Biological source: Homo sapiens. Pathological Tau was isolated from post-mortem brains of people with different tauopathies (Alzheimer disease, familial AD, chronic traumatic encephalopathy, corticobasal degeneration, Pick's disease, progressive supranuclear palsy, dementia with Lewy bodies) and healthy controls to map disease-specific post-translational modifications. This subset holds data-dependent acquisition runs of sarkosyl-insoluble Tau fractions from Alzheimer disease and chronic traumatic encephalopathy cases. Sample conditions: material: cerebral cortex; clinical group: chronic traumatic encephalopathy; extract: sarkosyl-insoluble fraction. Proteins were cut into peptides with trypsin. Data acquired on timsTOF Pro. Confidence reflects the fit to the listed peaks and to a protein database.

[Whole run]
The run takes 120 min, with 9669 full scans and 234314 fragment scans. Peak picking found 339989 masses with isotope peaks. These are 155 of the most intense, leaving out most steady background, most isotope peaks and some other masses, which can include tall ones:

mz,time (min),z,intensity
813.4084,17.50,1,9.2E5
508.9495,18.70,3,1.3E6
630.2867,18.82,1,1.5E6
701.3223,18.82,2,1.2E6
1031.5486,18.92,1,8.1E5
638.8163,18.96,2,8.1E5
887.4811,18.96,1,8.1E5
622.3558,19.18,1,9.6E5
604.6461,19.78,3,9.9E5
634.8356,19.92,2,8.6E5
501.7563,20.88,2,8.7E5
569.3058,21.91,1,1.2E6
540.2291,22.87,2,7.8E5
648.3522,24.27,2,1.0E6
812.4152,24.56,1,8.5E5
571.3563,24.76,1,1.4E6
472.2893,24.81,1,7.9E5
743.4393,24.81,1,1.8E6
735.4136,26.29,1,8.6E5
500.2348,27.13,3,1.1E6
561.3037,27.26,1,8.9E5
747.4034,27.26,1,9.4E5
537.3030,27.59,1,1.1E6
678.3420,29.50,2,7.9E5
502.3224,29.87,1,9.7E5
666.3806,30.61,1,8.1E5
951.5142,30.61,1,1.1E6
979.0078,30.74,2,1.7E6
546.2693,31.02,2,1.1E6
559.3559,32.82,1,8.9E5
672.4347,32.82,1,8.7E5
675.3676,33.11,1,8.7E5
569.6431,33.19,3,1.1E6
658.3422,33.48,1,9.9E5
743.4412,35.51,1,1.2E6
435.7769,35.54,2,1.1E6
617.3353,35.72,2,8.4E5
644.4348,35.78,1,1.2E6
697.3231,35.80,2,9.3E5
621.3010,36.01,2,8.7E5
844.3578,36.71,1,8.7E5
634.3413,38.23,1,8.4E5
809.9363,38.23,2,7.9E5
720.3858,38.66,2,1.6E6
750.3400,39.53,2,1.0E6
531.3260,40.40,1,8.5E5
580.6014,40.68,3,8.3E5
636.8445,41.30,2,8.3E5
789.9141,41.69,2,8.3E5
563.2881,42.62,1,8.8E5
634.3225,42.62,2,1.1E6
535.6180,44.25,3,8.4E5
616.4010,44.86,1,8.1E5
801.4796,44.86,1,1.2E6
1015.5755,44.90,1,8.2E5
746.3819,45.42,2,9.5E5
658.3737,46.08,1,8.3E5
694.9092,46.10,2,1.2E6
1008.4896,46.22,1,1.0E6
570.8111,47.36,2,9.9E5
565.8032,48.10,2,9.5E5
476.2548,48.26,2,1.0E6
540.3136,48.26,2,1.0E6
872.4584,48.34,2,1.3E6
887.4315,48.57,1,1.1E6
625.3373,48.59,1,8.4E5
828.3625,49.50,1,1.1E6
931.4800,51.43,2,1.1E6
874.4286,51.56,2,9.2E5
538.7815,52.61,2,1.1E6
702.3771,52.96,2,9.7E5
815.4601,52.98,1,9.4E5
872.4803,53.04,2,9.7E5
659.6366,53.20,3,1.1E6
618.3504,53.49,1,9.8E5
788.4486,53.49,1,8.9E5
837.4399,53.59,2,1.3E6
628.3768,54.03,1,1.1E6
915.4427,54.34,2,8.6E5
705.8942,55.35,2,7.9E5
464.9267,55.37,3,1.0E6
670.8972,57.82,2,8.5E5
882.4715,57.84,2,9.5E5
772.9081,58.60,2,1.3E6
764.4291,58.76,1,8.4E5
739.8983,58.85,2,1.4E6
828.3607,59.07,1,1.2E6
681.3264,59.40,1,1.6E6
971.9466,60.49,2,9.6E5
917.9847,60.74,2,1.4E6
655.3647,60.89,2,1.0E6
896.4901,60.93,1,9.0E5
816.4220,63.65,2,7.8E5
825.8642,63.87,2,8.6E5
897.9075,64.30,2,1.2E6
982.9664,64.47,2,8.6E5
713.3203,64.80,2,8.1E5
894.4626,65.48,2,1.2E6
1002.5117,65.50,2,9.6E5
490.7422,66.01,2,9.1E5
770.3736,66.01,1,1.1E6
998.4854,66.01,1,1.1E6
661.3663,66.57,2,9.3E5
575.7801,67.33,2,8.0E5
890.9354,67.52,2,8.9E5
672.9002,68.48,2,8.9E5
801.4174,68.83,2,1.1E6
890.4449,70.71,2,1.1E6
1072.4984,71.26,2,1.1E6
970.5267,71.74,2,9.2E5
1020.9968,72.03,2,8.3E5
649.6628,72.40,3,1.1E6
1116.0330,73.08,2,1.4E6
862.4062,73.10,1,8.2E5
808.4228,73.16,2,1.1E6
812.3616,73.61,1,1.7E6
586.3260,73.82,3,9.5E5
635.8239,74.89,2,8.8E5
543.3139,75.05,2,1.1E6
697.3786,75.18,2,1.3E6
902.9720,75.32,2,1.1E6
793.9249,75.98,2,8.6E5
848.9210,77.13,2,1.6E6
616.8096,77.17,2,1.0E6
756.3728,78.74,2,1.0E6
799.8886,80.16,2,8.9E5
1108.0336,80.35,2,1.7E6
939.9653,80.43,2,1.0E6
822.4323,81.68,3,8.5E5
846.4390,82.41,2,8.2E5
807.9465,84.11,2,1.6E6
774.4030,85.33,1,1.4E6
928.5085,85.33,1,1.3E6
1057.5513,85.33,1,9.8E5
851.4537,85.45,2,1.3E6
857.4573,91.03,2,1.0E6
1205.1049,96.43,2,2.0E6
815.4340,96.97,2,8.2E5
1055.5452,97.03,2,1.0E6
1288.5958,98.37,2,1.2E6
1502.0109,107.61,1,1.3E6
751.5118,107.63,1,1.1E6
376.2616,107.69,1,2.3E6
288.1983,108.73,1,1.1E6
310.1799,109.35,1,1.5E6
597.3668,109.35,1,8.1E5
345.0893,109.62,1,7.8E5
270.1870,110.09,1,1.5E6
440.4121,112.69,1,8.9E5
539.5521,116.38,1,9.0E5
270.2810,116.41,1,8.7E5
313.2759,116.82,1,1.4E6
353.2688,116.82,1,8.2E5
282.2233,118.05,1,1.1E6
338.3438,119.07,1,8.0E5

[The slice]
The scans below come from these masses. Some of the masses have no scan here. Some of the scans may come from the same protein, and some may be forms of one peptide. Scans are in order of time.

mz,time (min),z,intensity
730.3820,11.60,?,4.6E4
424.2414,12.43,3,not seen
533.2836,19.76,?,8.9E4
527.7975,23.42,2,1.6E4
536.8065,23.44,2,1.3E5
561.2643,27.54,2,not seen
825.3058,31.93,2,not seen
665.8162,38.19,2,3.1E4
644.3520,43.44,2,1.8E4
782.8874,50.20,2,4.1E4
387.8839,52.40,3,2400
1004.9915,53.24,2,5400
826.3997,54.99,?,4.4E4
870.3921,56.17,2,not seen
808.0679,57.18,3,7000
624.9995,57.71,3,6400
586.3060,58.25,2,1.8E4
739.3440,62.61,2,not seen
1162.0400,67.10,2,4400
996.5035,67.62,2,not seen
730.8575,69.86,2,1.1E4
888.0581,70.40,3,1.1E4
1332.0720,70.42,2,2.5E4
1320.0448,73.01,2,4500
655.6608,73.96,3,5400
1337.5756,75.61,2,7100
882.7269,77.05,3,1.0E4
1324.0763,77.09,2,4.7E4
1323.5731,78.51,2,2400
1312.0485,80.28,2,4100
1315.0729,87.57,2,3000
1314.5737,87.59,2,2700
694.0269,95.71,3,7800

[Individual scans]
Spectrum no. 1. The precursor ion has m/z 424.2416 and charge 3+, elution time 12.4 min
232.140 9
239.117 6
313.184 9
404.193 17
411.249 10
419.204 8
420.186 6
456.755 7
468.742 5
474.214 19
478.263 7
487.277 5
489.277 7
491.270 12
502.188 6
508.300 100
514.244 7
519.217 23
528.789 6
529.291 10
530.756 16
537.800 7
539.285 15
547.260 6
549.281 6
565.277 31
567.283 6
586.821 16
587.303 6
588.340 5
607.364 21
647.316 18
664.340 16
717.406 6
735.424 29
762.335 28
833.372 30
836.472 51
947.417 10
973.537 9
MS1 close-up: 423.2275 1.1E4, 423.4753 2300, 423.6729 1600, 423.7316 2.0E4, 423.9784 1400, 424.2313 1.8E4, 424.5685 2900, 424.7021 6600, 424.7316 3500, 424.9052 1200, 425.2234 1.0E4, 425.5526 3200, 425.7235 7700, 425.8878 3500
Fragment ions: 411.249: y3 +VHR, 508.300: y4 +P, 607.364: y5 +V, 735.424: y6 +Q, 836.472: y7 +T, 973.537: y8 +H, 487.277: y8++, 537.800: y9++ +T, 664.340: b6, 491.270: y4-NH3, 478.263: y8-H2O++, 528.789: y9-H2O++, 647.316: b6-NH3, 239.117: internal-TH, 565.277: internal-PTHTQ
Sequence: VPTHTQVPVHR
Match confidence: secure

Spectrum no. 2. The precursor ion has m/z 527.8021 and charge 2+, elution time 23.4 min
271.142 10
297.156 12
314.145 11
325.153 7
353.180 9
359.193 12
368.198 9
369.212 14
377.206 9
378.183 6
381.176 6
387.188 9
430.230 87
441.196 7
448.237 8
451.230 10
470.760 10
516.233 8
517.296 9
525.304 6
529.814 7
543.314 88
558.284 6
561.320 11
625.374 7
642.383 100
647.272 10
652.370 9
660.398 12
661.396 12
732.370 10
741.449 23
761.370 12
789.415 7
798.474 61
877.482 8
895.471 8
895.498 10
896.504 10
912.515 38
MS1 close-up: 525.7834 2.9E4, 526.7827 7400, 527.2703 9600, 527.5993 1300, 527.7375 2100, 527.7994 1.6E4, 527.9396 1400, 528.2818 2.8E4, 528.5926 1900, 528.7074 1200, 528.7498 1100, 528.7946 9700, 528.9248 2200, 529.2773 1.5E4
Fragment ions: -
Sequence: unknown

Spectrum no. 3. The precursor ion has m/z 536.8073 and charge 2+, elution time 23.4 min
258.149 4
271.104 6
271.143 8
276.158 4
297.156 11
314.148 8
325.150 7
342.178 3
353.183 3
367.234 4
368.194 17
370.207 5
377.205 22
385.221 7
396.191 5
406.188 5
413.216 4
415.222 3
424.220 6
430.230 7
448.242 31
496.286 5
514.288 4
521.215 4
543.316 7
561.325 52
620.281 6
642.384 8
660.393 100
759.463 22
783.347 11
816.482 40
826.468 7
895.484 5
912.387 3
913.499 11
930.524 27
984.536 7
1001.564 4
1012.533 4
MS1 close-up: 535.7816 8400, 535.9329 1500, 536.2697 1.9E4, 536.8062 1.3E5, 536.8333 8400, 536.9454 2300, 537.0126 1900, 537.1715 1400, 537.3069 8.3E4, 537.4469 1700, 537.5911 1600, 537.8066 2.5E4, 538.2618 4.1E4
Fragment ions: 276.158: y2 +EK, 377.205: y3 +T, 448.242: y4 +A, 561.325: y5 +L, 660.393: y6 +V, 759.463: y7 +V, 816.482: y8 +G, 930.524: y9 +N, 1001.564: y10 +A, 314.148: b4, 413.216: b5 +V, 258.149: y2-H2O, 430.230: y4-H2O, 543.316: y5-H2O, 642.384: y6-H2O, 913.499: y9-NH3, 984.536: y10-NH3, 396.191: b5-NH3, 385.221: a5, 271.143: internal-NGV, 342.178: internal-ANGV, 370.207: internal-NGVV, 415.222: internal-LATE
Sequence: AANGVVLATEK
Match confidence: secure

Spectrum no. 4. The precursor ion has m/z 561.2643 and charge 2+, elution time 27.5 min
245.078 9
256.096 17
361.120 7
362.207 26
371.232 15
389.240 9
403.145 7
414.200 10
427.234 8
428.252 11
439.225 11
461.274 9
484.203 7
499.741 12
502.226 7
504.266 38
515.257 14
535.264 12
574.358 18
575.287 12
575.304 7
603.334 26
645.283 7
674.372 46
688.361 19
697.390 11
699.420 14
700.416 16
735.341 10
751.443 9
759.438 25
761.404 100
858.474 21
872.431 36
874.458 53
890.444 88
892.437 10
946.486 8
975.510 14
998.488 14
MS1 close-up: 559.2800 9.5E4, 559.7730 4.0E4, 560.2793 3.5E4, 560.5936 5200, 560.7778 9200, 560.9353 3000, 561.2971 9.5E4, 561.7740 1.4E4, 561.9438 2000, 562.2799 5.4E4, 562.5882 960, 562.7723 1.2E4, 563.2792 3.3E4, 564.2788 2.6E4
Fragment ions: 389.240: y3 +ELK, 504.266: y4 +D, 603.334: y5 +V, 674.372: y6 +A, 761.404: y7 +S, 890.444: y8 +E, 361.120: b3 +GC[Propionamide]E, 371.232: y3-H2O, 872.431: y8-H2O, 245.078: internal-DE
Sequence: GC[Propionamide]ESAVDELK
Match confidence: secure

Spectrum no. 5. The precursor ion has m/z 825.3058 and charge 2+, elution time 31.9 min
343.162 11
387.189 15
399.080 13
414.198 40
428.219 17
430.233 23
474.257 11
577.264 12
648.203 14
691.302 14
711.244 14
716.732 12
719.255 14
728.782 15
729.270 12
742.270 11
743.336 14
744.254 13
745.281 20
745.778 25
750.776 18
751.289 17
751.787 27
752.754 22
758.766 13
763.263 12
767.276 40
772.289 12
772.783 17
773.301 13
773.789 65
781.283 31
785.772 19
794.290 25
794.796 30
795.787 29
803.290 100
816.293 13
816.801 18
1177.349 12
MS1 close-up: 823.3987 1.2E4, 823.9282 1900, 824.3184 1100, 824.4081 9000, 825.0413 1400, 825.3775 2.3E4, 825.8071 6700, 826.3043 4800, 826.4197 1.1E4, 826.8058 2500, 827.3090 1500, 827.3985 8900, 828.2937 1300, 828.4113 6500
Fragment ions: -
Sequence: no reliable match

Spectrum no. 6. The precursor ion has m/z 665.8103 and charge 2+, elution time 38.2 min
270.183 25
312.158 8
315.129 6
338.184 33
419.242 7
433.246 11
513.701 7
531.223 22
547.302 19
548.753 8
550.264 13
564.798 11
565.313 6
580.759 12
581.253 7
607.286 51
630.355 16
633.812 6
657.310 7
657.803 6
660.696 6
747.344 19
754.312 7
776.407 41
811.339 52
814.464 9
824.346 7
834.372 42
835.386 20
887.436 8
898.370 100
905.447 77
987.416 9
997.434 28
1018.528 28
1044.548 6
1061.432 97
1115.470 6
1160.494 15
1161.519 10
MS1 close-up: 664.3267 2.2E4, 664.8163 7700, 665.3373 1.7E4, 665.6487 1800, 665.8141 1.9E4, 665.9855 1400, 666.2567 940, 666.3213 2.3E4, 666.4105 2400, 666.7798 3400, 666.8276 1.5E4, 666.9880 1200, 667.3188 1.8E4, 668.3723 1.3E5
Fragment ions: 338.184: y2 +YR, 550.264: y4 +PD, 607.286: y5 +G, 754.312: y6 +M[Oxidation], 811.339: y7 +G, 898.370: y8 +S, 1061.432: y9 +Y, 531.223: y9++, 1160.494: y10 +V, 580.759: y10++, 270.183: b3 +GLV, 433.246: b4 +Y, 747.344: y7-CH4SO, 834.372: y8-CH4SO, 997.434: y9-CH4SO, 633.812: prec-CH4SO++
Sequence: GLVYSGM[Oxidation]GPDYR
Match confidence: secure

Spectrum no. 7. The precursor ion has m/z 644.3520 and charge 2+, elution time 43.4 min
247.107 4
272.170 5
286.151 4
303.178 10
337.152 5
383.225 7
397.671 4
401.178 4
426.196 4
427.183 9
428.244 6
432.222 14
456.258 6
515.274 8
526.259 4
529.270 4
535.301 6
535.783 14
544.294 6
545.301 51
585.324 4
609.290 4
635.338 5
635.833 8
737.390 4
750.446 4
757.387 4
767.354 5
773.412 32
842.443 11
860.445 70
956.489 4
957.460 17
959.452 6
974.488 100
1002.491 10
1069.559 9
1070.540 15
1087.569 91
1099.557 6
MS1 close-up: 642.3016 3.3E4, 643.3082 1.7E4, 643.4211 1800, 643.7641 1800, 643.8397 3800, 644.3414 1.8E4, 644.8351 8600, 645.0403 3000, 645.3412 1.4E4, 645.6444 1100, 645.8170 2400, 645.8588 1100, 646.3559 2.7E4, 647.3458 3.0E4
Fragment ions: 303.178: y2 +QR, 432.222: y3 +E, 545.301: y4 +L, 773.412: y6 +EV, 860.445: y7 +S, 974.488: y8 +N, 1087.569: y9 +L, 544.294: y9++, 428.244: b4, 515.274: b5 +S, 286.151: y2-NH3, 842.443: y7-H2O, 956.489: y8-H2O, 957.460: y8-NH3, 1069.559: y9-H2O, 1070.540: y9-NH3, 535.783: y9-NH3++, 635.338: prec-H2O++, 635.833: prec-NH3++
Sequence: TVLNSEVLEQR
Match confidence: secure

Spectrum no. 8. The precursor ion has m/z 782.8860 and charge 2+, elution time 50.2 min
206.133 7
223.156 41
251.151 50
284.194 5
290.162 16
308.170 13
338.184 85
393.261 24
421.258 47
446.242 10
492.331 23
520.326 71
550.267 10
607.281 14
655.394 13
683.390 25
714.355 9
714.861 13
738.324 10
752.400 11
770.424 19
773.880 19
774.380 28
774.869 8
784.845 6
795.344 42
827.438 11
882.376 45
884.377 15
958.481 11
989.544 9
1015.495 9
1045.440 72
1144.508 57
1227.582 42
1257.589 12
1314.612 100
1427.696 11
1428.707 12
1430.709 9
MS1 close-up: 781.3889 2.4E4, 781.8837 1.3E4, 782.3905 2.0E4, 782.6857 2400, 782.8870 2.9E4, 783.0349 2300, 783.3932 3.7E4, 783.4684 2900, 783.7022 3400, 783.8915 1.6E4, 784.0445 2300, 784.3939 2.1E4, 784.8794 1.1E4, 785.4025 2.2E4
Against scan 6, this peptide measures about 234.15 Da heavier. The peaks in common include that scan's y2, y4 and y5.
Fragment ions: 338.184: y2 +YR, 550.267: y4 +PD, 607.281: y5 +G, 738.324: y6 +M, 795.344: y7 +G, 882.376: y8 +S, 1045.440: y9 +Y, 1144.508: y10 +V, 1257.589: y11 +L, 1314.612: y12 +G, 1427.696: y13 +I, 714.355: y13++, 251.151: b2 +HI, 308.170: b3 +G, 421.258: b4 +L, 520.326: b5 +V, 683.390: b6 +Y, 770.424: b7 +S, 827.438: b8 +G, 958.481: b9 +M, 1015.495: b10 +G, 1227.582: b12 +PD, 290.162: b3-H2O, 752.400: b7-H2O, 223.156: a2, 393.261: a4, 492.331: a5, 655.394: a6, 773.880: prec-H2O++, 774.380: prec-NH3++, 714.861: y13++ iso1, 1428.707: y13 iso1
Sequence: HIGLVYSGMGPDYR
Match confidence: secure

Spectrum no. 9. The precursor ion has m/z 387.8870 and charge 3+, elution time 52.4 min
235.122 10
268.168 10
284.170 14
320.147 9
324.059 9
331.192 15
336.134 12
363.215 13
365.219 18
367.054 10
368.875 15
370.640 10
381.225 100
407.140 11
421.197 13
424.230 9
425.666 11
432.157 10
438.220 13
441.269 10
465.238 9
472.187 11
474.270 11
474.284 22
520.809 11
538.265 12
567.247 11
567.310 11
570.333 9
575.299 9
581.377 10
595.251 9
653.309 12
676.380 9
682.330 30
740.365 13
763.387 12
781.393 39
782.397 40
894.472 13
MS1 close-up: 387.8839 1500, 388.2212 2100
Fragment ions: 284.170: y2 +HK, 381.225: y3 +P, 567.310: y4 +W, 682.330: y5 +D, 781.393: y6 +V, 894.472: y7 +I, 368.875: y9+++ +PL, 268.168: b3 +GPL, 363.215: y3-H2O, 763.387: y6-H2O, 421.197: internal-WPH, 441.269: internal-LIVD
Sequence: GPLIVDWPHK
Match confidence: secure

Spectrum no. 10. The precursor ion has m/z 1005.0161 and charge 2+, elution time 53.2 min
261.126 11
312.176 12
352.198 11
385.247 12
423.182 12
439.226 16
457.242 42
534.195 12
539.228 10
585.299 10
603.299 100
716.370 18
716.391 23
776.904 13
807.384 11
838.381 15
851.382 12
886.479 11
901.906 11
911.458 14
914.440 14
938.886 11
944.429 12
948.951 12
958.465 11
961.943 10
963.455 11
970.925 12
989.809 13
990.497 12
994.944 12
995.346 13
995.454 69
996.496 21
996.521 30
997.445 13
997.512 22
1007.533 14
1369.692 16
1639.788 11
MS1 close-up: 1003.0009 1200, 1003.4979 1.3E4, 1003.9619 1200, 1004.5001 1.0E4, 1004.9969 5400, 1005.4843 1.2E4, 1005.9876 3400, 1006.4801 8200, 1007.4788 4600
Fragment ions: 603.299: y5, 716.391: y6 +L, 886.479: y8 +GI, 776.904: y15++, 1639.788: y16 +S, 457.242: b4, 585.299: y5-H2O, 352.198: b3-H2O, 439.226: b4-H2O, 996.496: prec-NH3++
Sequence: QQLSPSPGQEAGILPETEK
Match confidence: probable

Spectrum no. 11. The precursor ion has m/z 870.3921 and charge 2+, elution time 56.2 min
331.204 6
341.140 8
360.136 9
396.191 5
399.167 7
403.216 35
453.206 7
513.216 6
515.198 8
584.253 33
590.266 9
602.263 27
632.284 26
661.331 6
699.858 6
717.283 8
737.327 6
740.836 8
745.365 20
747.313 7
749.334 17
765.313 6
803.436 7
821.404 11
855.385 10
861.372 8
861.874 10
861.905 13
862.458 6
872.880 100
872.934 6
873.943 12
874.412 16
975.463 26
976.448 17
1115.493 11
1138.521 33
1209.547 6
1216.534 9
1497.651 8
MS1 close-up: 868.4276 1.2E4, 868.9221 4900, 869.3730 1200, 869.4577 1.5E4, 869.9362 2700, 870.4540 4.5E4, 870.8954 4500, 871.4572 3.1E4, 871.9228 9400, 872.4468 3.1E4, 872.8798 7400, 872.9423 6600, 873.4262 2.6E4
Fragment ions: 403.216: y3 +PMR, 632.284: y5 +ND, 745.365: y6 +L, 874.412: y7 +E, 975.463: y8 +T, 1138.521: y9 +Y, 1209.547: y10 +A, 1497.651: y12 +C[Propionamide]N, 749.334: y12++, 602.263: b5, 765.313: b6 +Y, 399.167: b3-H2O, 513.216: b4-H2O, 584.253: b5-H2O, 747.313: b6-H2O, 737.327: a6, 861.372: prec-H2O++, 861.874: prec-NH3++, 360.136: internal-C[Propionamide]NA
Sequence: EIC[Propionamide]NAYTELNDPMR
Match confidence: secure

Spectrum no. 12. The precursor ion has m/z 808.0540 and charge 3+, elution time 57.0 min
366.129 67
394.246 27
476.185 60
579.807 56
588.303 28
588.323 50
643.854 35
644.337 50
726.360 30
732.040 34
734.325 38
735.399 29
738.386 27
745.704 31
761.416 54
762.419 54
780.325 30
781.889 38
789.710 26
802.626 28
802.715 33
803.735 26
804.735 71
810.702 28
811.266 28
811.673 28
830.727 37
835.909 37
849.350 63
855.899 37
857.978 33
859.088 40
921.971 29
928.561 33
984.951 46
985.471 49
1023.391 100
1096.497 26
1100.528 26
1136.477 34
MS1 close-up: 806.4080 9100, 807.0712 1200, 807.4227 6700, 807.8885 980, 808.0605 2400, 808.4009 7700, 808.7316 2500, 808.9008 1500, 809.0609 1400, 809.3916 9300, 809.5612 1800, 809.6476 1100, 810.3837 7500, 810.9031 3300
Fragment ions: 734.325: y6, 849.350: y7 +D, 1023.391: y8 +C[Propionamide], 1136.477: y9 +L, 928.561: b8, 579.807: b10++ +DD, 835.909: b14-H2O++, 588.303: internal-PYVLD
Sequence: VEVKPYVLDDQLC[Propionamide]DEC[Propionamide]QGAR
Match confidence: probable

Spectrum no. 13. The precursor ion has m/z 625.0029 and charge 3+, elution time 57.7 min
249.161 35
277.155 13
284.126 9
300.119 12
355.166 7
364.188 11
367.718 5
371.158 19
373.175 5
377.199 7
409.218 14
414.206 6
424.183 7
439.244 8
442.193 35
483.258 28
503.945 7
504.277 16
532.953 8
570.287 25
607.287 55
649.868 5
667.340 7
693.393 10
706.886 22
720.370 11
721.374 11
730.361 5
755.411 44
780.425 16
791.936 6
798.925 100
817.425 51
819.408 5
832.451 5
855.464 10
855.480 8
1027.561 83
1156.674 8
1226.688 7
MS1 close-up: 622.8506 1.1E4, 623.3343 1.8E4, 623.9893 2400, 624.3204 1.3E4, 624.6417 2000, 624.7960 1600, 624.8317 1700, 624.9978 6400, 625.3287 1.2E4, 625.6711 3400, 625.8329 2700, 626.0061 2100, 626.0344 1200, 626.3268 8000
Fragment ions: 377.199: y3 +AMR, 607.287: y5 +TE, 720.370: y6 +I, 817.425: y7 +P, 409.218: y7++, 1027.561: y9 +PI, 1226.688: y11 +AK, 706.886: y13++ +DA, 755.411: y14++ +P, 503.945: y14+++, 798.925: y15++ +S, 532.953: y15+++, 855.464: y16++ +I, 277.155: b2 +YI, 364.188: b3 +S, 249.161: a2, 284.126: internal-PDA, 300.119: internal-SPD, 371.158: internal-SPDA, 483.258: internal-PDAAK
Sequence: YISPDAAKPIPITEAMR
Match confidence: secure

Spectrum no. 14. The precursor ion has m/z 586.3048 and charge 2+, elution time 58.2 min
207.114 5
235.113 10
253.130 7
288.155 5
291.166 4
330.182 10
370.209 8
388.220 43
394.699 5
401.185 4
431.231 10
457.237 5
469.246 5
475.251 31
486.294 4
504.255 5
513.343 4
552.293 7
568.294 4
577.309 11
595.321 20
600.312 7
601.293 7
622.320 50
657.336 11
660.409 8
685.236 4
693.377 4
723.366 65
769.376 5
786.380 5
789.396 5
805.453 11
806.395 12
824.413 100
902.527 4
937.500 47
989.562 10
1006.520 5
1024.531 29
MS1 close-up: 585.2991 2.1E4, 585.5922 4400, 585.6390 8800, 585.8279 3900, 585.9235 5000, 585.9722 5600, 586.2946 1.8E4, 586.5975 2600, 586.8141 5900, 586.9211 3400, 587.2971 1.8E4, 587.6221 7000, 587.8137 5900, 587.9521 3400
Fragment ions: 291.166: y3 +SGK, 388.220: y4 +P, 475.251: y5 +S, 622.320: y6 +F, 723.366: y7 +T, 824.413: y8 +T, 937.500: y9 +L, 1024.531: y10 +S, 370.209: y4-H2O, 457.237: y5-H2O, 1006.520: y10-H2O, 504.255: y10-NH3++, 330.182: b3-H2O, 431.231: b4-H2O, 207.114: a2
Sequence: FSLTTFSPSGK
Match confidence: secure

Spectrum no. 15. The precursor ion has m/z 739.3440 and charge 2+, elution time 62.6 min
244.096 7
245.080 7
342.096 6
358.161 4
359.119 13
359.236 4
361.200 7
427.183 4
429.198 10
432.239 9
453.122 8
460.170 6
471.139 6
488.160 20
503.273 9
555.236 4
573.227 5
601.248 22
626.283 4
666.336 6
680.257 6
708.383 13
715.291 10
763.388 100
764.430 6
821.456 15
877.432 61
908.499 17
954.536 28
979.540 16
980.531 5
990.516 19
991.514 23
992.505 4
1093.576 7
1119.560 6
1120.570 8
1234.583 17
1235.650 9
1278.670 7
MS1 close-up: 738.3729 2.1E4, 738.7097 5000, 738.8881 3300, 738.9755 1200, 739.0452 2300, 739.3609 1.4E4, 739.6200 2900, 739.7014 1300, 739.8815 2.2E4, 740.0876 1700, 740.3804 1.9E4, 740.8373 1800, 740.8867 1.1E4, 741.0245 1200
Fragment ions: 361.200: y2 +WR, 432.239: y3 +A, 503.273: y4 +A, 666.336: y5 +Y, 763.388: y6 +P, 877.432: y7 +N, 990.516: y8 +L, 1119.560: y9 +E, 1234.583: y10 +D, 244.096: b2 +DQ, 359.119: b3 +D, 488.160: b4 +E, 601.248: b5 +L, 715.291: b6 +N, 342.096: b3-NH3, 471.139: b4-NH3, 460.170: a4, 358.161: internal-DEL, 991.514: y8 iso1, 1120.570: y9 iso1
Sequence: DQDELNPYAAWR
Match confidence: secure

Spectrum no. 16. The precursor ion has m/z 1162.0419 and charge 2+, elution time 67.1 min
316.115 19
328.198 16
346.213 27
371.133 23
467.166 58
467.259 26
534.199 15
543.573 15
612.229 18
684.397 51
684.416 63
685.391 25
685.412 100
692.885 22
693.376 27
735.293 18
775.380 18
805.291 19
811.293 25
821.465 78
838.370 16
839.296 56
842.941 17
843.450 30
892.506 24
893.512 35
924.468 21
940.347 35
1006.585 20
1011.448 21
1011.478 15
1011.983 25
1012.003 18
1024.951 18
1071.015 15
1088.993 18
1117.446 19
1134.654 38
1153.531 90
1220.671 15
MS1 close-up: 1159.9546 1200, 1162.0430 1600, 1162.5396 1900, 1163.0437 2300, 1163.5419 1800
Fragment ions: 346.213: y3 +QAK, 684.397: y6 +PIQ, 821.465: y7 +H, 892.506: y8 +A, 1220.671: y11 +SQL, 842.941: y15++, 924.468: y16++ +Y, 1011.478: y17++ +C[Propionamide], 839.296: b6, 940.347: b7 +T, 1088.993: b18++, 328.198: y3-H2O, 1153.531: prec-NH3++, 467.259: internal-PIQQ, 843.450: y15++ iso1, 1011.983: y17++ iso1
Sequence: DWC[Propionamide]YEATYSQLAHPIQQAK
Match confidence: secure

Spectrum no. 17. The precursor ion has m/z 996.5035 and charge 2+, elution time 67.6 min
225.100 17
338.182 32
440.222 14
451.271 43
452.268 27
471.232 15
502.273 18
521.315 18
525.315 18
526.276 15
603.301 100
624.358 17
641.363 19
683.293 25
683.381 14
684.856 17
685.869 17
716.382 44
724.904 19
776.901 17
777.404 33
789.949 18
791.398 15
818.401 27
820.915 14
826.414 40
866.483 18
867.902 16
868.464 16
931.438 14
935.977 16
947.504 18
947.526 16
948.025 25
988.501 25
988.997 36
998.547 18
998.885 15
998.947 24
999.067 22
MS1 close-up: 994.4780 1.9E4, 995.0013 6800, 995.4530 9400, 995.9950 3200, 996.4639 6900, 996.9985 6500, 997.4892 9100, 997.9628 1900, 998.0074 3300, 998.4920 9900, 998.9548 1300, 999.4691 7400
Against scan 10, this peptide measures about 17.03 Da lighter. Recurring here: that scan's y5, y6 and y15++. Shifted by that mass: that scan's b4 to 440.222.
Fragment ions: 603.301: y5, 716.382: y6 +L, 684.856: y13++, 776.901: y15++ +PS, 440.222: b4
Sequence: [Gln->pyro-Glu]-QQLSPSPGQEAGILPETEK
Match confidence: uncertain

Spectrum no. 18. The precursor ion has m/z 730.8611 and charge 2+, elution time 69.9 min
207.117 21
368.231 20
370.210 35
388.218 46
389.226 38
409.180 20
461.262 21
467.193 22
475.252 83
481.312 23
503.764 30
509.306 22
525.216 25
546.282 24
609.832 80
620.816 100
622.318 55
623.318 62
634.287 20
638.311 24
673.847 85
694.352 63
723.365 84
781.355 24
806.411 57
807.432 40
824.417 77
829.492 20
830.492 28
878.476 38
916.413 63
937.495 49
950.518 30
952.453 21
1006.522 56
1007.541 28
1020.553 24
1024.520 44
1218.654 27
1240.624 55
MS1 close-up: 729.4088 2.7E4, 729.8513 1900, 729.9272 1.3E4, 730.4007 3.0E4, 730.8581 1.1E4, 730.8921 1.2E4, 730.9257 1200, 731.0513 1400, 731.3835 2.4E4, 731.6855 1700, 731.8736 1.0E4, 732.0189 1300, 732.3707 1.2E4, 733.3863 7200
Fragment ions: 388.218: y4, 475.252: y5 +S, 622.318: y6 +F, 723.365: y7 +T, 824.417: y8 +T, 937.495: y9 +L, 1006.522: y10 +S[Dehydrated], 503.764: y10++, 1240.624: y12 +SF, 620.816: y12++, 370.210: y4-H2O, 806.411: y8-H2O, 467.193: internal-YSFS[Dehydrated]
Sequence: GYSFS[Dehydrated]LTTFSPSGK
Match confidence: uncertain
Alternatives: GYS[Dehydrated]FSLTTFSPSGK (uncertain)
The site of the modification is ambiguous.

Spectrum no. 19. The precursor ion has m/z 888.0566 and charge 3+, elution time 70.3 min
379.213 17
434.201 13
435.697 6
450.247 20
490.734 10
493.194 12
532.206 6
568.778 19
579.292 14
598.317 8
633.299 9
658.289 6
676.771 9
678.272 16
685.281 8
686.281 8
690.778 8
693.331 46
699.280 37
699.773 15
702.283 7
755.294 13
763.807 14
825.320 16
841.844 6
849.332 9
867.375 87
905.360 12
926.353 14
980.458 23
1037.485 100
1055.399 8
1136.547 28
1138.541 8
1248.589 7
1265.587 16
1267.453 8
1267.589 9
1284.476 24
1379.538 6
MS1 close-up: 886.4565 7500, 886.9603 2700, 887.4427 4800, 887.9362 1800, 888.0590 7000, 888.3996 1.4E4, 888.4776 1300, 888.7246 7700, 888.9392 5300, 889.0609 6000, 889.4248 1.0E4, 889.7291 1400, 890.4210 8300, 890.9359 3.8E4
Fragment ions: 379.213: y3 +GFR, 450.247: y4 +A, 579.292: y5 +E, 693.331: y6 +N, 867.375: y7 +C[Propionamide], 434.201: y7++, 980.458: y8 +I, 490.734: y8++, 1037.485: y9 +G, 1136.547: y10 +V, 568.778: y10++, 1265.587: y11 +E, 633.299: y11++, 493.194: b4, 678.272: b6 +GQ, 825.320: b7 +M[Oxidation], 926.353: b8 +T, 1055.399: b9 +E, 1284.476: b11 +DN, 1248.589: y11-NH3, 532.206: b5-H2O, 1267.453: b11-NH3, 1379.538: b12-H2O
Sequence: ESFEGQM[Oxidation]TEDNIEVGIC[Propionamide]NEAGFR
Match confidence: secure

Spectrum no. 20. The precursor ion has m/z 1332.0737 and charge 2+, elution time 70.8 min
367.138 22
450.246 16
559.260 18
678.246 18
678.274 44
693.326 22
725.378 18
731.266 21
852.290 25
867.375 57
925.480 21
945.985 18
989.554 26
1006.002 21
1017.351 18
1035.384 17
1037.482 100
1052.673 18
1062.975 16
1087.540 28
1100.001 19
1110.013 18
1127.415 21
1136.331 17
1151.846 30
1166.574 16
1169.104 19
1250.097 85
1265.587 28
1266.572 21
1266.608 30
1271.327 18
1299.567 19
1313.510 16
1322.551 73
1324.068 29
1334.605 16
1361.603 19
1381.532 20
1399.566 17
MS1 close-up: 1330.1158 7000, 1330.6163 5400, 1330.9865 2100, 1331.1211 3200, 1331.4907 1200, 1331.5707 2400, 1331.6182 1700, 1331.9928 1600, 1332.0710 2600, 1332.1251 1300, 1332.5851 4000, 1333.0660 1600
Fragment ions: 450.246: y4, 693.326: y6 +NE, 867.375: y7 +C[Propionamide], 1037.482: y9 +GI, 1265.587: y11 +EV, 678.274: b6, 1299.567: prec-CH4SO++, 1322.551: prec-H2O++
Sequence: ESFEGQM[Oxidation]TEDNIEVGIC[Propionamide]NEAGFR with an M+1 precursor
Match confidence: uncertain
Alternatives: ESFEGQM[Oxidation]TEDN[Deamidated]IEVGIC[Propionamide]NEAGFR (outside chance)

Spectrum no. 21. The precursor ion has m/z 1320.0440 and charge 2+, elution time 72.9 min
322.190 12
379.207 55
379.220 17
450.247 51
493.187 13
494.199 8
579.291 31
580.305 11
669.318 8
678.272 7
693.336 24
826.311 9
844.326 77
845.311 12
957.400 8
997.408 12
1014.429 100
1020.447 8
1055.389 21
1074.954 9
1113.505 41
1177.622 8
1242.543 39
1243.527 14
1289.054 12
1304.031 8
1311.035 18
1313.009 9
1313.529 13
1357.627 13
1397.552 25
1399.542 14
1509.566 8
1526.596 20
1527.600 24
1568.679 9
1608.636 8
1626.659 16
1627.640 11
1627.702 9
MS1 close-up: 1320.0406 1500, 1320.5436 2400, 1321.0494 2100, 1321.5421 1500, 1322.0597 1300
Against scan 19, the neutral mass is about 23.07 Da lighter. Shared peaks include that scan's b4, b6, b9, y3, y4, y5 and y6. Moved by the same mass: that scan's y8 to 957.400, y9 to 1014.429.
Fragment ions: 322.190: y2 +FR, 379.207: y3 +G, 450.247: y4 +A, 579.291: y5 +E, 693.336: y6 +N, 844.326: y7 +C[Trioxidation], 957.400: y8 +I, 1014.429: y9 +G, 1113.505: y10 +V, 1242.543: y11 +E, 493.187: b4, 678.272: b6 +GQ, 1055.389: b9 +M[Oxidation]TE, 1397.552: b12 +DNI, 1526.596: b13 +E, 826.311: y7-H2O, 997.408: y9-NH3, 669.318: y12-H2O++, 1509.566: b13-NH3, 1608.636: b14-NH3, 1311.035: prec-H2O++, 1527.600: b13 iso1
Sequence: ESFEGQM[Oxidation]TEDNIEVGIC[Trioxidation]NEAGFR
Match confidence: probable

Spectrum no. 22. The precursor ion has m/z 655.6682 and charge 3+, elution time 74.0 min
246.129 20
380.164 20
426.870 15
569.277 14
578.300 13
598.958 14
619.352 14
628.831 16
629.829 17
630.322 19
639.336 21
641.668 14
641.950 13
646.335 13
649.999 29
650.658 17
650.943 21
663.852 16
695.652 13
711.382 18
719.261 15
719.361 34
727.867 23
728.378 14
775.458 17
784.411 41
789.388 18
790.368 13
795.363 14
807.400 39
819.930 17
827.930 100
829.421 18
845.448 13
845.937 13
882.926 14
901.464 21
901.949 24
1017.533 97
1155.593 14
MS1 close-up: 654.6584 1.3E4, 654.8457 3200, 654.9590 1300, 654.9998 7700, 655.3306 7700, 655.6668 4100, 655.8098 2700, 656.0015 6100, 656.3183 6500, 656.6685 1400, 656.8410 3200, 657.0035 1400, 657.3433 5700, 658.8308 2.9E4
Fragment ions: 807.400: y7, 1017.533: y9 +PL, 663.852: y12++ +ATH, 727.867: y13++ +Q, 784.411: y14++ +L, 827.930: y15++ +S, 901.464: y16++ +F, 789.388: y7-H2O, 790.368: y7-NH3, 569.277: y10-NH3++, 719.361: y13-NH3++, 380.164: b3-H2O, 649.999: prec-NH3+++
Sequence: YFSLQATHPLGFDDVVR
Match confidence: probable

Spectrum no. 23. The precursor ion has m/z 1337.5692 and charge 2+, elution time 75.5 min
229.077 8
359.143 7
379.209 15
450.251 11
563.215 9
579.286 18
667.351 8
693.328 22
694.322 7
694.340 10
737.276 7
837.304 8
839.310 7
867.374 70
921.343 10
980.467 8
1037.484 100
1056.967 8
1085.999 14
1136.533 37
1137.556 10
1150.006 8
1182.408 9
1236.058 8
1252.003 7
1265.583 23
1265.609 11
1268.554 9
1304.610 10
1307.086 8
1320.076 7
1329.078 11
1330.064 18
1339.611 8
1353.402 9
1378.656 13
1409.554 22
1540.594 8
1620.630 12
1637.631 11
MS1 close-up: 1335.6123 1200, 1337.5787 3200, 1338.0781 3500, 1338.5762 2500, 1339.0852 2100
Relative to scan 19, this peptide measures about 11.98 Da heavier. Shared peaks include that scan's y4, y5, y6, y7, y8, y9, y10 and y11. Shifted by that mass: that scan's b7 to 837.304.
Fragment ions: 379.209: y3 +GFR, 450.251: y4 +A, 579.286: y5 +E, 693.328: y6 +N, 867.374: y7 +C[Propionamide], 980.467: y8 +I, 1037.484: y9 +G, 1136.533: y10 +V, 1265.583: y11 +E, 1378.656: y12 +I, 837.304: b7, 1182.408: b10 +TED, 1409.554: b12 +NI, 1637.631: b14 +EV, 921.343: b8-NH3, 1620.630: b14-NH3, 1329.078: prec-NH3++
Sequence: [Formyl]-ESFEGQMTEDNIEVGIC[Propionamide]NEAGFR
Match confidence: favoured
Alternatives: ES[Formyl]FEGQMTEDNIEVGIC[Propionamide]NEAGFR (outside chance)
The site of the modification is ambiguous.

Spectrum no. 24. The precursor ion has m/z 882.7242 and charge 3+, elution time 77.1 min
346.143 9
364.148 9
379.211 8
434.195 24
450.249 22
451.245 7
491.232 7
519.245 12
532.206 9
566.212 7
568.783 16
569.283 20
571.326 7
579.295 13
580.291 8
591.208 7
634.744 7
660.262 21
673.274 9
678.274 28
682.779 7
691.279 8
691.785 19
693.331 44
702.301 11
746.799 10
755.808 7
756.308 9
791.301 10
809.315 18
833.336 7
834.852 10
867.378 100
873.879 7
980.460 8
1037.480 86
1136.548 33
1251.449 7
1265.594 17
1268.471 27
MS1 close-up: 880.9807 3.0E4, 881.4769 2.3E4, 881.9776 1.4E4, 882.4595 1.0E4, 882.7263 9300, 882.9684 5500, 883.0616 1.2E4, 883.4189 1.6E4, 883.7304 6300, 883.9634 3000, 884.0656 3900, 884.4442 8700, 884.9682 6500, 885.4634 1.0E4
Relative to scan 19, this peptide measures about 16.00 Da lighter. Recurring here: that scan's y6, y7, y7++, y8, y9, y10, y10++ and y11. Moved by the same mass: scan 19's b7 to 809.315, b11 to 1268.471.
Fragment ions: 379.211: y3 +GFR, 450.249: y4 +A, 579.295: y5 +E, 693.331: y6 +N, 867.378: y7 +C[Propionamide], 434.195: y7++, 980.460: y8 +I, 1037.480: y9 +G, 519.245: y9++, 1136.548: y10 +V, 568.783: y10++, 1265.594: y11 +E, 364.148: b3 +ESF, 678.274: b6 +EGQ, 809.315: b7 +M, 1268.471: b11, 346.143: b3-H2O, 532.206: b5-H2O, 660.262: b6-H2O, 791.301: b7-H2O, 1251.449: b11-NH3, 569.283: y10++ iso1
Sequence: ESFEGQMTEDNIEVGIC[Propionamide]NEAGFR
Match confidence: secure

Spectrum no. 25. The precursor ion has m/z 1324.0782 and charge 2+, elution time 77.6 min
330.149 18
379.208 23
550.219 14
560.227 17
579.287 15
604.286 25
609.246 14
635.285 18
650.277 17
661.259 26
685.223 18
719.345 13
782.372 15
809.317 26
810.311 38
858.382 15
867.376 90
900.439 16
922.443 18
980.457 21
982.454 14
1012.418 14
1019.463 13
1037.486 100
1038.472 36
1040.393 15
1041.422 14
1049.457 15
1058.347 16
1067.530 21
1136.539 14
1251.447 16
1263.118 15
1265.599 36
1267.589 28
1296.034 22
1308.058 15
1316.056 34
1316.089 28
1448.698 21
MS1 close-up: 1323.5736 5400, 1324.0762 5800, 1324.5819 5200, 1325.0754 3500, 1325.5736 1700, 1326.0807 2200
Fragment ions: 379.208: y3 +GFR, 579.287: y5 +EA, 867.376: y7 +C[Propionamide]N, 980.457: y8 +I, 1037.486: y9 +G, 1136.539: y10 +V, 1265.599: y11 +E, 550.219: b5, 809.317: b7 +QM, 1019.463: y9-H2O, 661.259: b6-NH3, 1251.447: b11-NH3
Sequence: ESFEGQMTEDNIEVGIC[Propionamide]NEAGFR with an M+1 precursor
Match confidence: uncertain
Alternatives: ESFEGQMTEDN[Deamidated]IEVGIC[Propionamide]NEAGFR (outside chance)

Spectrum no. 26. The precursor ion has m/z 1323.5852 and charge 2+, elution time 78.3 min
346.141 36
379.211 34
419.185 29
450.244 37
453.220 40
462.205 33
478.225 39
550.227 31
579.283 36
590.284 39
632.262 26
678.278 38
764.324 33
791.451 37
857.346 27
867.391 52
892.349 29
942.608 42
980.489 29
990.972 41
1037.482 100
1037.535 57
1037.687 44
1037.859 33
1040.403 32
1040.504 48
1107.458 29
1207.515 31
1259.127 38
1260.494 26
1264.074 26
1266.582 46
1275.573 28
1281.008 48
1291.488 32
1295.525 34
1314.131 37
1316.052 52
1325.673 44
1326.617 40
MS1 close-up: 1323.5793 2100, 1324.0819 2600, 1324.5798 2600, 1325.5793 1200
Same neutral mass as scan 24, in a different charge state. Shared peaks include that scan's b6, y3, y4, y5, y7 and y9.
Fragment ions: 379.211: y3 +GFR, 450.244: y4 +A, 579.283: y5 +E, 867.391: y7 +C[Propionamide]N, 1037.482: y9 +GI, 678.278: b6, 346.141: b3-H2O, 892.349: b8-H2O
Sequence: ESFEGQMTEDNIEVGIC[Propionamide]NEAGFR
Match confidence: probable

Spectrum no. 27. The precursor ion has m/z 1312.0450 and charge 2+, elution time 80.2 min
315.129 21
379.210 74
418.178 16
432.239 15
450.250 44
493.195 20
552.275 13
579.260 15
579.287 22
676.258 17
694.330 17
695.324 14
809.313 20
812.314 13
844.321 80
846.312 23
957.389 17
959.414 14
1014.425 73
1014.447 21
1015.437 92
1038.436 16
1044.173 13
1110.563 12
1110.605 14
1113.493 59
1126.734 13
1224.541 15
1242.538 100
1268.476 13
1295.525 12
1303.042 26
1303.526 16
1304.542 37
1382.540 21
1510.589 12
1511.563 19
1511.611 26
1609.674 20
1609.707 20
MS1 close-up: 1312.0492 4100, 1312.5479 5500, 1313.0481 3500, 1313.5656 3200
Fragment ions: 379.210: y3 +GFR, 450.250: y4 +A, 579.287: y5 +E, 844.321: y7 +C[Trioxidation]N, 1014.425: y9 +GI, 1113.493: y10 +V, 1242.538: y11 +E, 493.195: b4, 809.313: b7 +GQM, 1268.476: b11, 1510.589: b13 +IE, 1609.674: b14 +V, 1224.541: y11-H2O, 1303.042: prec-H2O++, 1303.526: prec-NH3++, 315.129: internal-EGQ, 418.178: internal-GQMT, 1015.437: y9 iso1
Sequence: ESFEGQMTEDNIEVGIC[Trioxidation]NEAGFR
Match confidence: uncertain

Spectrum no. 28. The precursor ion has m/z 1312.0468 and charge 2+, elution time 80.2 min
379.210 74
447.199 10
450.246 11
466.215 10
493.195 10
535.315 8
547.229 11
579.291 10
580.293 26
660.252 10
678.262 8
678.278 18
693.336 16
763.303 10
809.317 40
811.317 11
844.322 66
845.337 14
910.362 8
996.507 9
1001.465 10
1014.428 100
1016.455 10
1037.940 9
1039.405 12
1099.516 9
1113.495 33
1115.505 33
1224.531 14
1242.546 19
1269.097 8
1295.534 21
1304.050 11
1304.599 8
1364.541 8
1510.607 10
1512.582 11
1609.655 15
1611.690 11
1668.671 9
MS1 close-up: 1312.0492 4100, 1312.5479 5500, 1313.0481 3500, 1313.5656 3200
Compared with scan 21, the neutral mass is about 15.99 Da lighter. Recurring here: that scan's y3, y4, y5, y6, y7, y9, y10 and y11. Moved by the same mass: scan 21's b9 to 1039.405, b13 to 1510.607.
Fragment ions: 379.210: y3 +GFR, 450.246: y4 +A, 579.291: y5 +E, 693.336: y6 +N, 844.322: y7 +C[Trioxidation], 1014.428: y9 +GI, 1113.495: y10 +V, 1242.546: y11 +E, 493.195: b4, 678.278: b6 +GQ, 809.317: b7 +M, 910.362: b8 +T, 1039.405: b9 +E, 1510.607: b13, 1609.655: b14 +V, 1224.531: y11-H2O, 1364.541: b12-NH3
Sequence: ESFEGQMTEDNIEVGIC[Trioxidation]NEAGFR
Match confidence: probable

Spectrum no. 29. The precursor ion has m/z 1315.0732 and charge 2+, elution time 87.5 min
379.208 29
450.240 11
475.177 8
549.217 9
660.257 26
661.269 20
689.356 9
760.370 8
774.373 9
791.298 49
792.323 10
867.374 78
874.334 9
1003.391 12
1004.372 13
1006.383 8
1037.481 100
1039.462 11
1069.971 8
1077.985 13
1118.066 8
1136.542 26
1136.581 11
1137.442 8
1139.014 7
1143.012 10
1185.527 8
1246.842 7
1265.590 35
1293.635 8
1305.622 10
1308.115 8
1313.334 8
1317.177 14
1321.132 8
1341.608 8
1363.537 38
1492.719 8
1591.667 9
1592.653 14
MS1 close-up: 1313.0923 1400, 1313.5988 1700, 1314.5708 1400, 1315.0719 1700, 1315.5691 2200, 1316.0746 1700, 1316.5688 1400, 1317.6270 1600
Fragment ions: -
Sequence: no reliable match

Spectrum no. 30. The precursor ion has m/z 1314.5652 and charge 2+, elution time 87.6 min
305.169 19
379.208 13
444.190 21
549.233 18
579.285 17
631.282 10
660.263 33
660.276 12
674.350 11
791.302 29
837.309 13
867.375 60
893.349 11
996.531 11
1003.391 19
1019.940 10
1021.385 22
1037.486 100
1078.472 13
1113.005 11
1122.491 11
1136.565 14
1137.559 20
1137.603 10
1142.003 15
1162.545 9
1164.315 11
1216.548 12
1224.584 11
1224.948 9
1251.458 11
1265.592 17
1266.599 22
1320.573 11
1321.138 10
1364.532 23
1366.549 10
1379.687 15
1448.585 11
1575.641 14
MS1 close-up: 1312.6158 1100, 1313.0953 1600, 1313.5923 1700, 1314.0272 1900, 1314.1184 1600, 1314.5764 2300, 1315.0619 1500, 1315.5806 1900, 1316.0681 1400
Fragment ions: 379.208: y3 +GFR, 579.285: y5 +EA, 867.375: y7 +C[Propionamide]N, 1037.486: y9 +GI, 1136.565: y10 +V, 1265.592: y11 +E, 1142.003: y20++, 660.263: b6, 791.302: b7 +M, 1021.385: b9 +TE, 1003.391: b9-H2O, 1137.559: y10 iso1, 1266.599: y11 iso1
Sequence: [Glu->pyro-Glu]-ESFEGQMTEDNIEVGIC[Propionamide]NEAGFR
Match confidence: uncertain

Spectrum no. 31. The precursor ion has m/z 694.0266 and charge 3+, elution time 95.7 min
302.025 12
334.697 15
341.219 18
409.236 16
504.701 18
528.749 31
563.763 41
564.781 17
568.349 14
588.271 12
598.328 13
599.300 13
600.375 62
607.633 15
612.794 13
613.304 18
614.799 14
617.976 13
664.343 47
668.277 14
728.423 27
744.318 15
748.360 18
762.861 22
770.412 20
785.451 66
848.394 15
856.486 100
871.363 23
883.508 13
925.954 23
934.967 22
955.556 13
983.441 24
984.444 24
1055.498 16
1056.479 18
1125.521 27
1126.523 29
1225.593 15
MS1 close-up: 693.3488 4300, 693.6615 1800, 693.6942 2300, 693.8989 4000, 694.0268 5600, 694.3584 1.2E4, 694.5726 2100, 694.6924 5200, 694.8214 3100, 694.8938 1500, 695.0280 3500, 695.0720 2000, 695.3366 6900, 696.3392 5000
Fragment ions: 600.375: y6, 728.423: y8 +GA, 785.451: y9 +G, 856.486: y10 +A, 955.556: y11 +V, 341.219: b3 +LVQ, 983.441: b8, 1125.521: b10 +AA, 925.954: y19-NH3++, 984.444: b8 iso1, 1126.523: b10 iso1
Sequence: LVQIEYALAAVAGGAPSVGIK and an iron(III) ion in place of three protons (+52.911 Da), position not fixed by the fragments
Match confidence: uncertain

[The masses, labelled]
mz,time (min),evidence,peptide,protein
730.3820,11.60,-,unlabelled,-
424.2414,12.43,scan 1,VPTHTQVPVHR,SNX18
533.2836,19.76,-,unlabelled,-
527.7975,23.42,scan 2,unlabelled,-
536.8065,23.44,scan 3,AANGVVLATEK,PSMA2
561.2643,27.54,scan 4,GC[Propionamide]ESAVDELK,SHTN1
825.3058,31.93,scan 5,unlabelled,-
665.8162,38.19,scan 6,GLVYSGM[Oxidation]GPDYR,PSMA2
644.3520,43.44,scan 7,TVLNSEVLEQR,SHTN1
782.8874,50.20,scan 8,HIGLVYSGMGPDYR,PSMA2
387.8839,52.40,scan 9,GPLIVDWPHK,CPEB4
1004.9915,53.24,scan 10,QQLSPSPGQEAGILPETEK,CPEB4
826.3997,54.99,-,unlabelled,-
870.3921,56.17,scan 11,EIC[Propionamide]NAYTELNDPMR,KARS1
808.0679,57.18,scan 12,VEVKPYVLDDQLC[Propionamide]DEC[Propionamide]QGAR,CPEB4
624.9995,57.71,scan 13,YISPDAAKPIPITEAMR,AKAP10
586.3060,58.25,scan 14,FSLTTFSPSGK,PSMA2
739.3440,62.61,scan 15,DQDELNPYAAWR,TIMM44
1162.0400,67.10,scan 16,DWC[Propionamide]YEATYSQLAHPIQQAK,TIMM44
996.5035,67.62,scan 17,[Gln->pyro-Glu]-QQLSPSPGQEAGILPETEK (uncertain),"CPEB4, if the peptide is right"
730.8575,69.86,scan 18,GYSFS[Dehydrated]LTTFSPSGK (site uncertain),PSMA2
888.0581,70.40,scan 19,ESFEGQM[Oxidation]TEDNIEVGIC[Propionamide]NEAGFR,PSMA2
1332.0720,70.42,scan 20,ESFEGQM[Oxidation]TEDNIEVGIC[Propionamide]NEAGFR with an M+1 precursor (modification uncertain),PSMA2
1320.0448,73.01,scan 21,ESFEGQM[Oxidation]TEDNIEVGIC[Trioxidation]NEAGFR,PSMA2
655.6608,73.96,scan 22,YFSLQATHPLGFDDVVR,AKAP10
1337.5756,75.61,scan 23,[Formyl]-ESFEGQMTEDNIEVGIC[Propionamide]NEAGFR (uncertain),"PSMA2, if the peptide is right"
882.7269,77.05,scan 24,ESFEGQMTEDNIEVGIC[Propionamide]NEAGFR,PSMA2
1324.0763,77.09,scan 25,ESFEGQMTEDNIEVGIC[Propionamide]NEAGFR with an M+1 precursor (modification uncertain),PSMA2
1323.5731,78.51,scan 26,ESFEGQMTEDNIEVGIC[Propionamide]NEAGFR,PSMA2
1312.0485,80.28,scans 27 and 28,ESFEGQMTEDNIEVGIC[Trioxidation]NEAGFR,PSMA2
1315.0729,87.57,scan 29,unlabelled,-
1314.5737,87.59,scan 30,[Glu->pyro-Glu]-ESFEGQMTEDNIEVGIC[Propionamide]NEAGFR (only a guess),"PSMA2, if the peptide is right"
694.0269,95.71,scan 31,LVQIEYALAAVAGGAPSVGIK + an iron(III) ion in place of three protons (+52.911 Da) (site open) (only a guess),"PSMA2, if the peptide is right"

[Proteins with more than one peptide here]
- Scans 3, 6, 8, 14, 18, 19, 20, 21, 24, 25, 26 and 28: 6 peptides of Proteasome subunit alpha type-2 (PSMA2, P25787). These scans cover residues 5-18, 40-50, 71-84 and 197-219 of its 234 residues. Scans 23, 27, 30 and 31 may belong here too.
- Scans 4 and 7: 2 peptides of Shootin-1 (SHTN1, A0MZ66). These scans cover residues 187-197 and 441-450 of its 631 residues.
- Scans 9, 10 and 12: 3 peptides of Cytoplasmic polyadenylation element-binding protein 4 (CPEB4, Q17RY0). These scans cover residues 94-112, 496-505 and 655-674 of its 729 residues. Scan 17 may belong here too.
- Scans 13 and 22: 2 peptides of A-kinase anchor protein 10, mitochondrial (AKAP10, O43572). These scans cover residues 305-321 and 442-458 of its 662 residues.
- Scans 15 and 16: 2 peptides of Mitochondrial import inner membrane translocase subunit TIM44 (TIMM44, O43615). These scans cover residues 341-359 and 428-439 of its 452 residues.